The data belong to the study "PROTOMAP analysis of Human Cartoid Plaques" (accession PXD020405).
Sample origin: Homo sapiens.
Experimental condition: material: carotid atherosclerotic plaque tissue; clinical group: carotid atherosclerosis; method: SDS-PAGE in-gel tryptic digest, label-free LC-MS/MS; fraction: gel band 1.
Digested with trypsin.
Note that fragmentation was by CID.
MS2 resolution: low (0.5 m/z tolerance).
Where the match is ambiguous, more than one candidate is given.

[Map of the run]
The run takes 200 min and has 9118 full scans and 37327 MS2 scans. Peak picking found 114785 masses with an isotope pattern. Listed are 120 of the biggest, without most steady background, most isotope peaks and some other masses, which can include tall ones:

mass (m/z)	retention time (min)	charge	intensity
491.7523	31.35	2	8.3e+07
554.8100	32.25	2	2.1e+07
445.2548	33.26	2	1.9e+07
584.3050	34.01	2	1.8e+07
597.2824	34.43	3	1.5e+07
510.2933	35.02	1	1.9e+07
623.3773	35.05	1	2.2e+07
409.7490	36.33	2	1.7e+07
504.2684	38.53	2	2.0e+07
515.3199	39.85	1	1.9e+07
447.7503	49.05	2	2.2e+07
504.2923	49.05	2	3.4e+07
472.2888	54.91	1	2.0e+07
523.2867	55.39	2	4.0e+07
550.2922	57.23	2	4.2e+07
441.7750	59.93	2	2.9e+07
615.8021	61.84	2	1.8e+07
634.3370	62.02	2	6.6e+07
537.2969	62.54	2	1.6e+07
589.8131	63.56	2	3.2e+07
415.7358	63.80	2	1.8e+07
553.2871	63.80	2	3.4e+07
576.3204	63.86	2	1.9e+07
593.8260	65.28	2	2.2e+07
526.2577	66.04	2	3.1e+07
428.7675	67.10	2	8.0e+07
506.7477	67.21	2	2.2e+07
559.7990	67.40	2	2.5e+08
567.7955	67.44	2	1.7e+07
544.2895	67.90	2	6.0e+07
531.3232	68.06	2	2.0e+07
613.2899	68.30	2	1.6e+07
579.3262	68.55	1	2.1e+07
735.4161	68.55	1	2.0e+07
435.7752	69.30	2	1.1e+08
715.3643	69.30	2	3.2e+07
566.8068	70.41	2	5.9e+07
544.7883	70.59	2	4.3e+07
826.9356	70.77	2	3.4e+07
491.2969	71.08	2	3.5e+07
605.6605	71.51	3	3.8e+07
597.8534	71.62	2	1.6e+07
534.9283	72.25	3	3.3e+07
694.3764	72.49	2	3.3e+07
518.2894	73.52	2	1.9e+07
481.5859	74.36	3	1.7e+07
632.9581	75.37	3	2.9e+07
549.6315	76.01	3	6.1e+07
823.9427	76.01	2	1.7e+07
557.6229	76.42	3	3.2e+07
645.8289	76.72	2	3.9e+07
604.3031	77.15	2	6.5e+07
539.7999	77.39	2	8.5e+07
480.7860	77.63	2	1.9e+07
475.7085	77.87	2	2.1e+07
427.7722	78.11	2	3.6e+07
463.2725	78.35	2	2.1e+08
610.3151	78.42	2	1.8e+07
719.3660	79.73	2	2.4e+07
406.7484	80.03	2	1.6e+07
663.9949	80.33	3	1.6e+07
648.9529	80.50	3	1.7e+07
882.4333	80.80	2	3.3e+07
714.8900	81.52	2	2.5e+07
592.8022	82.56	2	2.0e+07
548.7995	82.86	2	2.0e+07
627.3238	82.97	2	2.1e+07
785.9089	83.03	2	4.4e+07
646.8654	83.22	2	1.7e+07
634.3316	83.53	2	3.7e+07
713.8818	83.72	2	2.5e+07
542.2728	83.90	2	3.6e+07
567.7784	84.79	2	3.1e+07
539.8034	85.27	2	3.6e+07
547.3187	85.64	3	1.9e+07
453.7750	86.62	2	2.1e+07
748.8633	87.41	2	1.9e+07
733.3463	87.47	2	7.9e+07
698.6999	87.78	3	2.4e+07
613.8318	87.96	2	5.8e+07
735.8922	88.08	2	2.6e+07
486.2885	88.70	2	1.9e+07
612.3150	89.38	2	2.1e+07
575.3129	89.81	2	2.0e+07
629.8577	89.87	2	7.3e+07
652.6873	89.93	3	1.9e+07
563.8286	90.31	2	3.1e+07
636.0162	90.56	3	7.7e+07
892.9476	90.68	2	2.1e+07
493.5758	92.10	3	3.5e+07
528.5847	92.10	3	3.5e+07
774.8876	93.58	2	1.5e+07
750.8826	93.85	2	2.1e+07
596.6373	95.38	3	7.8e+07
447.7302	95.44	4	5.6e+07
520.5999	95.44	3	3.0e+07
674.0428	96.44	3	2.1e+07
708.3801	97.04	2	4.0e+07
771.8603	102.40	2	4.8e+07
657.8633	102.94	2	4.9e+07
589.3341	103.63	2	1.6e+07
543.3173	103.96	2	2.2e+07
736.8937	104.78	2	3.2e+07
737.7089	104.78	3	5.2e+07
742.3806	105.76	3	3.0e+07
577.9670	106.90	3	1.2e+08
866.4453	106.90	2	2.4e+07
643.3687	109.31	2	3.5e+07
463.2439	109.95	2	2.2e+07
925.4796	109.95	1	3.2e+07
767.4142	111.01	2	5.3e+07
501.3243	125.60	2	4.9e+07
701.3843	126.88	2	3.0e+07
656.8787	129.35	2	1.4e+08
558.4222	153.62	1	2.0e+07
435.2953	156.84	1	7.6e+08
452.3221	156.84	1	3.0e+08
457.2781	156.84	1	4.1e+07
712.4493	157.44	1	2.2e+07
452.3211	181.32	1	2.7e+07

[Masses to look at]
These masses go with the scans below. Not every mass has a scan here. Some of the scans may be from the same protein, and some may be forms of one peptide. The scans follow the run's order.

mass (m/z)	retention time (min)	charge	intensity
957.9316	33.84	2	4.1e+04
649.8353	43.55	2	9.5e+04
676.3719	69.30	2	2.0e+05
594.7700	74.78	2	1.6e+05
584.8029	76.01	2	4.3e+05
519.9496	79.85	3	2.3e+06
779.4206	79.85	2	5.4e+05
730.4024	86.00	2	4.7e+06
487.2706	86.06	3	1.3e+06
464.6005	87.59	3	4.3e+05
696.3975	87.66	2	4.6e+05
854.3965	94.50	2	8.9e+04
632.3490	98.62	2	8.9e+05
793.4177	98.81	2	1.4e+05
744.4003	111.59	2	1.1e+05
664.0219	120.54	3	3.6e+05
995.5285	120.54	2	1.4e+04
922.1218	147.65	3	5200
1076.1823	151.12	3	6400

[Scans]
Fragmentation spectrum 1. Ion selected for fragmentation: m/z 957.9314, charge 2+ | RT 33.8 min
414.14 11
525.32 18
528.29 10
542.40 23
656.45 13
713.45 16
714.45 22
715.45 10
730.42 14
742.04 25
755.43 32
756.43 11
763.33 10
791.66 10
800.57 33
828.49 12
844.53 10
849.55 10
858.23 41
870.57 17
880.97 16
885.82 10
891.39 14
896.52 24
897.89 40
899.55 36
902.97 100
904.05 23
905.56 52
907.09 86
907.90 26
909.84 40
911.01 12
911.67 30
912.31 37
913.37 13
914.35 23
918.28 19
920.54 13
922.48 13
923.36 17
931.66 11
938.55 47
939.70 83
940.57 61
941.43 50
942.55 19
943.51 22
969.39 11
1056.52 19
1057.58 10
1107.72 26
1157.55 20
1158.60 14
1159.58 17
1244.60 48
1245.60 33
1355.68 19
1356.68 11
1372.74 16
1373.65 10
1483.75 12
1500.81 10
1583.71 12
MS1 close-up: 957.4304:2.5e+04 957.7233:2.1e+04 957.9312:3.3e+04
Ions assigned:
b4	414.14
y5 or b5-NH3	525.32
b5	542.40
y7	755.43
y7 13C	756.43
y15(2+)	800.57
y16(2+) or b8	858.23
y8	870.57
y10	1056.52
y10 13C	1057.58
y11	1157.55
y11 13C	1158.60
b11	1159.58
y12	1244.60
y12 13C	1245.60
y13-NH3	1355.68
y13-NH3 13C	1356.68
y13	1372.74
y13 13C	1373.65
y14-NH3	1483.75
y14	1500.81
b15	1583.71
Best hit: AQDVQQSTDADTEGHSPK isolated at M+1
Conf.: 99%
Next best: none close

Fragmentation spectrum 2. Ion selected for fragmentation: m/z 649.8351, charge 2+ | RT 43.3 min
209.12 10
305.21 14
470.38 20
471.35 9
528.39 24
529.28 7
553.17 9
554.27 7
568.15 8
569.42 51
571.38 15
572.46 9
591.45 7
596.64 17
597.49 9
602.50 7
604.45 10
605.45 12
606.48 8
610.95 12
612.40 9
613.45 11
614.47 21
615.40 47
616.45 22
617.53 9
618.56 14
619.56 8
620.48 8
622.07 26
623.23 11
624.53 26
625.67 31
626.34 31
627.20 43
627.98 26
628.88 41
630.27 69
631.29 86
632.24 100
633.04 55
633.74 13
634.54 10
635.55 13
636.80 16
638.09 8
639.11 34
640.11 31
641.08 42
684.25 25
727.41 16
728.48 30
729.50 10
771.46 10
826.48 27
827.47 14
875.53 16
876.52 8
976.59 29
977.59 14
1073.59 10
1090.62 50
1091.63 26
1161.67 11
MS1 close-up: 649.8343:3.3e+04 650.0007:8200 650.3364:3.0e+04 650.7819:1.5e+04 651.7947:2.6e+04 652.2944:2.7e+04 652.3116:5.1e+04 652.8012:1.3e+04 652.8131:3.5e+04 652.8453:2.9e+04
Ions assigned: no assignments
Best hit: unknown

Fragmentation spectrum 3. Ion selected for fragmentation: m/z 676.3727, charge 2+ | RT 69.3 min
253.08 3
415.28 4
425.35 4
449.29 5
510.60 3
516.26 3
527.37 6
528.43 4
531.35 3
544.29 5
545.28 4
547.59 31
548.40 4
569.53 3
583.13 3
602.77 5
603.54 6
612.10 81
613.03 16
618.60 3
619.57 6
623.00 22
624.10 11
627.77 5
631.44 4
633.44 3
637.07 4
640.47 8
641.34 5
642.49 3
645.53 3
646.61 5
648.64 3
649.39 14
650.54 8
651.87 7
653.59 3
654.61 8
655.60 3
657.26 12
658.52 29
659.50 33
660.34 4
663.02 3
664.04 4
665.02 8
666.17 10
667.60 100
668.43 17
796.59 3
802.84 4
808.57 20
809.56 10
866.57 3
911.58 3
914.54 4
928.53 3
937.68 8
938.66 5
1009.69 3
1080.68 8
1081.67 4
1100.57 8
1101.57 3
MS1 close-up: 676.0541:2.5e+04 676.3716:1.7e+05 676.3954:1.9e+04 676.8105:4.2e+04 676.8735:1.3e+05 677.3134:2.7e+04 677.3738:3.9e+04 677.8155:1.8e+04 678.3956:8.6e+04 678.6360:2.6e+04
Ions assigned:
b3	415.28
a4	516.26
y5	527.37
b4	544.29
y10(2+)	547.59
y11(2+)	612.10
y6	640.47
b5	641.34
precursor-H2O(2+)	667.60
y8	808.57
y8 13C	809.56
y9	937.68
y9 13C	938.66
b9	1009.69
b10	1080.68
b10 13C	1081.67
Best hit: EEREPAIALAPR
Conf.: 99%
Next best: none close

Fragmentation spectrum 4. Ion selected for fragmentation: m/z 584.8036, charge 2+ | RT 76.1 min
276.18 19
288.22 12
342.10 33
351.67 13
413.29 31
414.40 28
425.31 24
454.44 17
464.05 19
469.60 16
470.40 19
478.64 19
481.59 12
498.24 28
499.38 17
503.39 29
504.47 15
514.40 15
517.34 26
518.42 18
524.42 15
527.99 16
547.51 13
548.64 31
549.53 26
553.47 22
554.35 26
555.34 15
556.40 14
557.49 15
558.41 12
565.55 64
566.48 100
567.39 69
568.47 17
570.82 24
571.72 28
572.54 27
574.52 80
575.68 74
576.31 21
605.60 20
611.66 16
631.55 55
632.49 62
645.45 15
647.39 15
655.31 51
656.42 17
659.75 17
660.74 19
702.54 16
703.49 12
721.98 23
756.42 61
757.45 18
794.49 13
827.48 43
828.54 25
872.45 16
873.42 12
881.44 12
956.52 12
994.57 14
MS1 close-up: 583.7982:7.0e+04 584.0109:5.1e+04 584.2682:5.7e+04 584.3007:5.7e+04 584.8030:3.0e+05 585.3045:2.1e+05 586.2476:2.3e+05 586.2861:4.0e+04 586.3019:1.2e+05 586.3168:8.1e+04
Ions assigned:
y2	288.22
b3	342.10
b4	413.29
y3	425.31
y4	554.35
y5	655.31
y5 13C	656.42
y6	756.42
y6 13C	757.45
y7	827.48
y7 13C	828.54
b8	881.44
y8	956.52
b9	994.57
Best hit: (+27.99)-ALEATTEHIR
Conf.: 70%
Next best: another sequence or form (prob. 30%)

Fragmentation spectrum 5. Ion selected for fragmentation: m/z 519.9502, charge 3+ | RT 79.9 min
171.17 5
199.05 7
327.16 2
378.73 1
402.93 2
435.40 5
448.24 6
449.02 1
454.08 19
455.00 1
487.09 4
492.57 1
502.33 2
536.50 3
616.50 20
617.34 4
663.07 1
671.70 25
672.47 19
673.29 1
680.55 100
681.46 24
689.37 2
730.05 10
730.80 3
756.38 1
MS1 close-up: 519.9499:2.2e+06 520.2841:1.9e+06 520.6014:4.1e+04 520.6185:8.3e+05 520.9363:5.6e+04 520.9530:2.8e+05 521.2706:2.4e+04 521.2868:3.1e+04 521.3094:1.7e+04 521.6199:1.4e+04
Ions assigned:
a2	171.17
b2	199.05
b3	327.16
y8(2+)	435.40
y12(3+)	454.08
y10(2+)	536.50
y11(2+)	616.50
y12-NH3(2+) or y12-H2O(2+)	671.70
y12(2+)	680.55
y13(2+)	730.05
y7	756.38
Best hit: VVQC(+57.02)SDLGLDKVPK
Conf.: 99%
Next best: none close

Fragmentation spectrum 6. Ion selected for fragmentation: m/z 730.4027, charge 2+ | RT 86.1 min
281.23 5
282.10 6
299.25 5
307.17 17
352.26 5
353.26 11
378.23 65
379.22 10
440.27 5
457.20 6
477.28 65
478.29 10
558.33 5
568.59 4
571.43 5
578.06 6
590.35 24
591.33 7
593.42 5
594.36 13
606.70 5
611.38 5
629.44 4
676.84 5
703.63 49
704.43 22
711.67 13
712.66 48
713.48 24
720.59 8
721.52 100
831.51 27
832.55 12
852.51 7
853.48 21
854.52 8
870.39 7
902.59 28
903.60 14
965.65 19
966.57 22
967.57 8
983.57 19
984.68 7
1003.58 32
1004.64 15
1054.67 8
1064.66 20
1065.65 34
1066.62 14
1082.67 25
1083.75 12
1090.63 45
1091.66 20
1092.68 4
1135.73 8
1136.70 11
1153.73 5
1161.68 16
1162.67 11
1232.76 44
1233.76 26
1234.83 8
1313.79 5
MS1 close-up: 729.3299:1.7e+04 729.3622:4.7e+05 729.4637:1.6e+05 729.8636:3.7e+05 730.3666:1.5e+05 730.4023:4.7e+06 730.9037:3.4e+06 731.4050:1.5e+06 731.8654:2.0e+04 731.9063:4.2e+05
Ions assigned:
b3-H2O	281.23
b3-NH3	282.10
b3	299.25
y2	307.17
b4-H2O	352.26
b4-NH3	353.26
y3	378.23
y3 13C	379.22
b5-NH3	440.27
b5	457.20
y4	477.28
y4 13C	478.29
b6	558.33
y5	590.35
y5 13C	591.33
b7-H2O	611.38
b7	629.44
y6	703.63
precursor-H2O(2+)	721.52
y7	831.51
y7 13C	832.55
b9-H2O	852.51
b9-NH3	853.48
b9-NH3 13C	854.52
b9	870.39
y8	902.59
y8 13C	903.60
b10-H2O	965.65
b10-NH3	966.57
b10-NH3 13C	967.57
b10	983.57
b10 13C	984.68
y9	1003.58
y9 13C	1004.64
a11	1054.67
b11-H2O	1064.66
b11-NH3	1065.65
b11-NH3 13C	1066.62
b11	1082.67
b11 13C	1083.75
y10	1090.63
y10 13C	1091.66
b12-H2O	1135.73
b12-NH3	1136.70
b12	1153.73
y11	1161.68
y11 13C	1162.67
y12	1232.76
y12 13C	1233.76
Best hit: QVAASTAQLLVAC(+57.02)K
Conf.: 99%
Next best: none close

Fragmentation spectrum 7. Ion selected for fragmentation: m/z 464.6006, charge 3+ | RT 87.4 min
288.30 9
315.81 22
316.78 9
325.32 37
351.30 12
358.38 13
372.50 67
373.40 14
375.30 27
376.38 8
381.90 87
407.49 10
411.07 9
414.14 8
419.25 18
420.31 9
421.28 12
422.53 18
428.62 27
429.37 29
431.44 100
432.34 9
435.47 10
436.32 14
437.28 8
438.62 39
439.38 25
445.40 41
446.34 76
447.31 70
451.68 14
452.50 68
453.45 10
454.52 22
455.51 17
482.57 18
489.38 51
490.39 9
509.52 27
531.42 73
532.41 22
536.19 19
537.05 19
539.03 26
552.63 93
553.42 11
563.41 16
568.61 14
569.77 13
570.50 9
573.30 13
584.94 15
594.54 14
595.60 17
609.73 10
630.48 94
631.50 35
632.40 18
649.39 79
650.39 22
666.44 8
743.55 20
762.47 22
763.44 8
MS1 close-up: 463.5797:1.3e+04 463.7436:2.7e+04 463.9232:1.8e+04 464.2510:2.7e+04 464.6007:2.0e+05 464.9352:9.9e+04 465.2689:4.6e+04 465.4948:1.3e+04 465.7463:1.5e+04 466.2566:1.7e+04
Ions assigned:
y2	288.30
b6(2+)	315.81
y5(2+)	325.32
b7(2+)	372.50
y3 or b3	375.30
y6(2+)	381.90
y7(2+)	431.44
b8(2+)	452.50
y4	489.38
y4 13C	490.39
y9(2+) or b9(2+)	509.52
b5	531.42
b5 13C	532.41
b6	630.48
b6 13C	631.50
y5	649.39
y5 13C	650.39
b7	743.55
y6	762.47
y6 13C	763.44
Best hit: KFVGVVLC(+57.02)NSLR
Conf.: 99%
Next best: none close

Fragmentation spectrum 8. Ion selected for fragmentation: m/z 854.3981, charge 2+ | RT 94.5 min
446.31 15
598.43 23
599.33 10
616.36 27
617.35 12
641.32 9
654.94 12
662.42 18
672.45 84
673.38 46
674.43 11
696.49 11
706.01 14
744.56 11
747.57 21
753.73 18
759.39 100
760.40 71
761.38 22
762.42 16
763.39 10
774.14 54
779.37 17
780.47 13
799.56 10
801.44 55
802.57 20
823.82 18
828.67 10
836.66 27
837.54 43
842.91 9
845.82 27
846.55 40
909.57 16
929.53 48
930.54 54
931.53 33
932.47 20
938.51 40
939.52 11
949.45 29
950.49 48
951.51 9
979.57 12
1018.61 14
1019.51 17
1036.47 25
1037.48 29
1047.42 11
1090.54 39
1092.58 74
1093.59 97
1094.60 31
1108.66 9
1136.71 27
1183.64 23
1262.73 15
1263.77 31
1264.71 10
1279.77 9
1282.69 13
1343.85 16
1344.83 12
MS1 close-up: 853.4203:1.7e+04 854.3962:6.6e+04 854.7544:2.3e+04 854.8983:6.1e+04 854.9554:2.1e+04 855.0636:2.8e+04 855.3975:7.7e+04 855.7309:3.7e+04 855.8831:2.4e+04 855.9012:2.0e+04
Ions assigned: no assignments
Best hit: no confident match

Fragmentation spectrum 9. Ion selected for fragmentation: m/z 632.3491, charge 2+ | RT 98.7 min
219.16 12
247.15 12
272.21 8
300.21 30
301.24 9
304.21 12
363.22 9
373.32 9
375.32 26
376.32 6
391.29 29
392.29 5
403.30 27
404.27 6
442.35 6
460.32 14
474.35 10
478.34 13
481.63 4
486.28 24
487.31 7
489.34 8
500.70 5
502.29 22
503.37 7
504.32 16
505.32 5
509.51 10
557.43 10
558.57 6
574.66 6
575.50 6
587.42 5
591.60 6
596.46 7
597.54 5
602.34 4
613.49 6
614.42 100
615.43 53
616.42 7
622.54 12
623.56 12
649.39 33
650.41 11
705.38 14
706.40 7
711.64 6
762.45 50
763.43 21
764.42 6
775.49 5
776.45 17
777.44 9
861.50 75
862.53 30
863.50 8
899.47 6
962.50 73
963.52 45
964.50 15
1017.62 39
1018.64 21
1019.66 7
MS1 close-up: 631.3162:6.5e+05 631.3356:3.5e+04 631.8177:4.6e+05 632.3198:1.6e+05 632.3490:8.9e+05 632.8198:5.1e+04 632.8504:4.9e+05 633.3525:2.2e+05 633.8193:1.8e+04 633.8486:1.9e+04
Against scan 7, this peptide measures about 128.10 Da lighter. Shared peaks include scan 7's y4, y5 and y6. Moved by the same mass: that scan's b5 to 403.30 (b4 here), b6 to 502.29 (b5 here).
Ions assigned:
a2	219.16
b2	247.15
b3	304.21
y3	375.32
y3 13C	376.32
b4	403.30
b4 13C	404.27
a5	474.35
y4	489.34
b5	502.29
b5 13C	503.37
y9(2+)	509.51
a6	587.42
y5	649.39
y5 13C	650.41
y6	762.45
y6 13C	763.43
b7	775.49
y7	861.50
y7 13C	862.53
y9	1017.62
y9 13C	1018.64
Best hit: FVGVVLC(+57.02)NSLR
Conf.: 99%
Next best: none close

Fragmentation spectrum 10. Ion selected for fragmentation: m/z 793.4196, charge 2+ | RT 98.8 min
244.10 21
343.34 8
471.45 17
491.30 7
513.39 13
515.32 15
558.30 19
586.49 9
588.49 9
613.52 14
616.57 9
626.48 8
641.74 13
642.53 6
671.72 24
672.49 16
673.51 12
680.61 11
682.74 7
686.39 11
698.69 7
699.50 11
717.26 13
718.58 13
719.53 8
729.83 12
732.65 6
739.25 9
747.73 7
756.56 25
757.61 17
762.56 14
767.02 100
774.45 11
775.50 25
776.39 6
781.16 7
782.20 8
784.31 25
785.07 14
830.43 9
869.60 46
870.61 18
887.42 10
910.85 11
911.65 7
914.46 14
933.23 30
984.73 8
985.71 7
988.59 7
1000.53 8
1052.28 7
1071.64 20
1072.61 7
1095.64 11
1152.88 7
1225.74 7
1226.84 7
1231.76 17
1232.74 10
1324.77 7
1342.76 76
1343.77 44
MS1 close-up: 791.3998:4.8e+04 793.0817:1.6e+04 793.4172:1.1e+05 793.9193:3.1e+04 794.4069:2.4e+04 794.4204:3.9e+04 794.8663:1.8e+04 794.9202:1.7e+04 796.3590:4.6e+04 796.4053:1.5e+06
Compared with scan 5, the neutral mass is about 28.00 Da heavier. Recurring here: that scan's y7, y11(2+) and y12(2+).
Ions assigned:
y3	343.34
y4	471.45
b4	515.32
y5	586.49
y11(2+)	616.57
y12(2+)	680.61
y6	699.50
b6	717.26
y7	756.56
precursor-H2O(2+)	784.31
b7	830.43
y8	869.60
y8 13C	870.61
b8	887.42
y9	984.73
b9	1000.53
y10	1071.64
y10 13C	1072.61
b11-H2O	1225.74
b11-H2O 13C	1226.84
y11	1231.76
y11 13C	1232.74
b12-H2O	1324.77
b12	1342.76
b12 13C	1343.77
Best hit: (+27.99)-VVQC(+57.02)SDLGLDKVPK
Conf.: 90%
Next best: none close

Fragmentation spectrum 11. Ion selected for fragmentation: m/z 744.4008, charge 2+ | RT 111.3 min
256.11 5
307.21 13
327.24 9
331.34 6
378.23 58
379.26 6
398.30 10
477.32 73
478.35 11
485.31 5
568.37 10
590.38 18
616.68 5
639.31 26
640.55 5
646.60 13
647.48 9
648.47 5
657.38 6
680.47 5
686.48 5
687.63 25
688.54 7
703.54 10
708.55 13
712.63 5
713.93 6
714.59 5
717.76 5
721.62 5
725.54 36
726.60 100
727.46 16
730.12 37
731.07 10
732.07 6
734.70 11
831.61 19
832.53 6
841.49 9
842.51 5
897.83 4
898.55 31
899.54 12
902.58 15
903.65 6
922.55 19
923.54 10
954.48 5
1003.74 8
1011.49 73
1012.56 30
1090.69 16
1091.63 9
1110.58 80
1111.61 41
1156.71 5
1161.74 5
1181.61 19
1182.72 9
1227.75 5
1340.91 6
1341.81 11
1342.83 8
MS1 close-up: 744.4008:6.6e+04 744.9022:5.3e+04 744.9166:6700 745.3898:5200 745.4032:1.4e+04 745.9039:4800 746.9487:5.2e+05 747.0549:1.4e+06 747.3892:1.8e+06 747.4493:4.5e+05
Compared with scan 6, this peptide measures about 28.00 Da heavier. Recurring here: that scan's y4, y5, y6, y7, y8, y9, y10 and y11. Moved by the same mass: scan 6's b3 to 327.24, b5 to 485.31, b7 to 657.38, b9 to 898.55, b10 to 1011.49.
Ions assigned:
b2	256.11
y2	307.21
b3	327.24
y3	378.23
y3 13C	379.26
b4	398.30
y4	477.32
y4 13C	478.35
b5	485.31
b6-H2O	568.37
y5	590.38
b7-H2O	639.31
b7	657.38
y6-NH3	686.48
y6	703.54
y7	831.61
y7 13C	832.53
b9	898.55
b9 13C	899.54
y8	902.58
y8 13C	903.65
y9	1003.74
b10	1011.49
b10 13C	1012.56
y10	1090.69
y10 13C	1091.63
b11	1110.58
b11 13C	1111.61
y11	1161.74
b12	1181.61
b12 13C	1182.72
b13	1341.81
b13 13C	1342.83
Best hit: (+27.99)-QVAASTAQLLVAC(+57.02)K
Conf.: 90%
Next best: none close

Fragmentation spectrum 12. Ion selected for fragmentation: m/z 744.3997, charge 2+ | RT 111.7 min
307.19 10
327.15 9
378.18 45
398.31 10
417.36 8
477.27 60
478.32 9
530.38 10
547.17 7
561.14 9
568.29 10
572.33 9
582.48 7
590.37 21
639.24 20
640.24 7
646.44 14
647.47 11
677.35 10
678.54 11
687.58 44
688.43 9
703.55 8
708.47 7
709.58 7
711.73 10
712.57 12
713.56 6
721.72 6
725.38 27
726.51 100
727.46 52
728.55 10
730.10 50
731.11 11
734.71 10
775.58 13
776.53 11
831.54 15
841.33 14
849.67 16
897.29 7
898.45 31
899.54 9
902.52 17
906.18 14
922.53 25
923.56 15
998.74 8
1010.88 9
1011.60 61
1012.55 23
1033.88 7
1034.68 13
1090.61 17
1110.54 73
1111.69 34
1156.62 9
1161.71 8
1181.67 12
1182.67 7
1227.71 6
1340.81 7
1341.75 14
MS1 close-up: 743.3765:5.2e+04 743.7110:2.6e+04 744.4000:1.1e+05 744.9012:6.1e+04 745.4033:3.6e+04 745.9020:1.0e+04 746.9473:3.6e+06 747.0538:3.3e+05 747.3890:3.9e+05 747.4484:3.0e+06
The same precursor as scan 11 and at about the same time. Shared peaks include that scan's y3, y4, y5, y6, y7, y8, y10 and y11.
Ions assigned:
y2	307.19
b3	327.15
y3	378.18
b4	398.31
y4	477.27
y4 13C	478.32
b6-H2O	568.29
y5-H2O	572.33
y5	590.37
b7-H2O	639.24
y6	703.55
y7	831.54
b9	898.45
b9 13C	899.54
y8	902.52
b10	1011.60
b10 13C	1012.55
y10	1090.61
b11	1110.54
b11 13C	1111.69
y11	1161.71
b12	1181.67
b12 13C	1182.67
b13	1341.75
Best hit: (+27.99)-QVAASTAQLLVAC(+57.02)K
Conf.: 90%
Next best: none close

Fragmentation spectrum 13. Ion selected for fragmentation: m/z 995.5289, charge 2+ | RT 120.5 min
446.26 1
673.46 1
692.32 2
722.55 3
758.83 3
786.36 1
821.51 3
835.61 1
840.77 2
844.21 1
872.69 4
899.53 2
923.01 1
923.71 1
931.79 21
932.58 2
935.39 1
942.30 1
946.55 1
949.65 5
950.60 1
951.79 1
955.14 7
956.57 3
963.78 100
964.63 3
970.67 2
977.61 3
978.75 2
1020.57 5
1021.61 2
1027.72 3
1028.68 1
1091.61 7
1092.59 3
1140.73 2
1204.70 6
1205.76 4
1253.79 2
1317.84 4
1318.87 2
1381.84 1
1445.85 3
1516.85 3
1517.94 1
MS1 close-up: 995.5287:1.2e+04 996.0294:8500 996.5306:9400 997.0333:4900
Ions assigned:
y6	821.51
y16(2+)	872.69
b9	899.53
y7	949.65
y7 13C	950.60
y8	1020.57
y8 13C	1021.61
y9	1091.61
y9 13C	1092.59
y10	1204.70
y10 13C	1205.76
y11	1317.84
y11 13C	1318.87
y12	1445.85
y13	1516.85
y13 13C	1517.94
Best hit: M(+15.99)VGGIAQIIAAQEEM(+15.99)LRK
Conf.: 99%
Next best: none close

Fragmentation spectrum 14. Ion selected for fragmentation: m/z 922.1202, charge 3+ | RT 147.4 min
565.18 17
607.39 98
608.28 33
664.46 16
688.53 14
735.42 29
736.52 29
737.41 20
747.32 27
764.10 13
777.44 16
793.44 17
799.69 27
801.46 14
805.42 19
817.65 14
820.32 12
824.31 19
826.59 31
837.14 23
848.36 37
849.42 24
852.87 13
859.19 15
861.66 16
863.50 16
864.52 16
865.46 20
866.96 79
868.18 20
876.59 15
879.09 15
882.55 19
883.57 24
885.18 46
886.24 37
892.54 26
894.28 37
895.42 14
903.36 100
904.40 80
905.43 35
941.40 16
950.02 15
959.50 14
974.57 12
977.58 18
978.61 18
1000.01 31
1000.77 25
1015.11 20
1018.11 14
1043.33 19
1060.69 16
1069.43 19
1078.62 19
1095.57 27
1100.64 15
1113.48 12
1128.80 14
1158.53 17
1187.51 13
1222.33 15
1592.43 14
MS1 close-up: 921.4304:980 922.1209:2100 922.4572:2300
Ions assigned:
b6	565.18
y5	607.39
y5 13C	608.28
y6	735.42
b8-H2O	747.32
b15(2+)	801.46
y13(2+)	826.59
y7	848.36
y7 13C	849.42
y14(2+)	883.57
b16(2+)	894.28
b17-H2O(2+)	950.02
y8	977.58
b11-H2O	1095.57
y18(2+)	1100.64
b11	1113.48
y21(2+) or b22(2+)	1222.33
Best hit: ASYSGVSLFSNPVQ(+0.98)YWEIQPSTFR
Conf.: 30%
Next best: another sequence or form (prob. 70%)

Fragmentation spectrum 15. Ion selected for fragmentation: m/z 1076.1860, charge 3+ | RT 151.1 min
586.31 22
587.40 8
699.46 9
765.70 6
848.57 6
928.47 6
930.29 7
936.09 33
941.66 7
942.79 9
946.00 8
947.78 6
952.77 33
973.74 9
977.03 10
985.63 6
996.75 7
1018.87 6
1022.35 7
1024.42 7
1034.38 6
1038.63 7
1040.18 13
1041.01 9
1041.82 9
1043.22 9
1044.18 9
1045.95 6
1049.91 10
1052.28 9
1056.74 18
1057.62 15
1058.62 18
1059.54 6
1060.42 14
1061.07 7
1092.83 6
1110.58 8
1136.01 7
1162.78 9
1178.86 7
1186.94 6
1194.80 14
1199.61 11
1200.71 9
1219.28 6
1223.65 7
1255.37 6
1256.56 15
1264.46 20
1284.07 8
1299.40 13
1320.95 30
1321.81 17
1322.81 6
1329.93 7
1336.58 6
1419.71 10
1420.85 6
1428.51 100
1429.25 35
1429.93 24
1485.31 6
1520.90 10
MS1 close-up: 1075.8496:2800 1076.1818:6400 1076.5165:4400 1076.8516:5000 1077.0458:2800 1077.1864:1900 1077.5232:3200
Ions assigned:
y5	586.31
y5 13C	587.40
y6	699.46
y8	941.66
y25(3+)	952.77
b18(2+)	985.63
y9-H2O	1038.63
y21(2+)	1199.61
y11 or y22(2+)	1256.56
b23(2+)	1264.46
b24(2+)	1320.95
y25(2+)	1428.51
Best hit: DPSAPC(+57.02)SLTDALDHFQVDSLDEIIPNDLK isolated at M+1
Conf.: 90%
Next best: none close

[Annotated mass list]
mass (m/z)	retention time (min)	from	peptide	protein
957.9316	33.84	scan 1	AQDVQQSTDADTEGHSPK isolated at M+1	FNDC1
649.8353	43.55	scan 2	no label	-
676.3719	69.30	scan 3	EEREPAIALAPR	FNDC1
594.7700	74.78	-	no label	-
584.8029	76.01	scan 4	(+27.99)-ALEATTEHIR (uncertain)	TLN1, if the peptide is right
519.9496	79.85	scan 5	VVQC(+57.02)SDLGLDKVPK	DCN
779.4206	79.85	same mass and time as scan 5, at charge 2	VVQC(+57.02)SDLGLDKVPK	DCN
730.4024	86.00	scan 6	QVAASTAQLLVAC(+57.02)K	TLN1 (or a close relative)
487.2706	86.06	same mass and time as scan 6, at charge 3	QVAASTAQLLVAC(+57.02)K	TLN1 (or a close relative)
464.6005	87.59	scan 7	KFVGVVLC(+57.02)NSLR	FNDC1
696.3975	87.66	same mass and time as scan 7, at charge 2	KFVGVVLC(+57.02)NSLR	FNDC1
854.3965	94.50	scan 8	no label	-
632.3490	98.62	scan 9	FVGVVLC(+57.02)NSLR	FNDC1
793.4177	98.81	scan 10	(+27.99)-VVQC(+57.02)SDLGLDKVPK	DCN
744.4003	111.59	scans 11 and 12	(+27.99)-QVAASTAQLLVAC(+57.02)K	TLN1 (or a close relative)
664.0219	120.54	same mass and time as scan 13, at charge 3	M(+15.99)VGGIAQIIAAQEEM(+15.99)LRK	TLN1
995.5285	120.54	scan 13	M(+15.99)VGGIAQIIAAQEEM(+15.99)LRK	TLN1
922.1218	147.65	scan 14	ASYSGVSLFSNPVQ(+0.98)YWEIQPSTFR (only a guess)	DCN, if the peptide is right
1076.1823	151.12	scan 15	DPSAPC(+57.02)SLTDALDHFQVDSLDEIIPNDLK isolated at M+1	FNDC1

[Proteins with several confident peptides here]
- Scans 1, 3, 7, 9 and 15: 5 peptides of Fibronectin type III domain-containing protein 1 (FNDC1, Q4ZHG4). These scans cover residues 949-966, 1222-1233, 1621-1649 and 1794-1805 of its 1894 residues.
- Scans 6, 11, 12 and 13: 2 peptides of Talin-1 (TLN1, Q9Y490). These scans cover residues 2430-2443 and 2494-2511 of its 2541 residues. 1 of the peptides could also come from a close relative. Scan 4 may belong here too.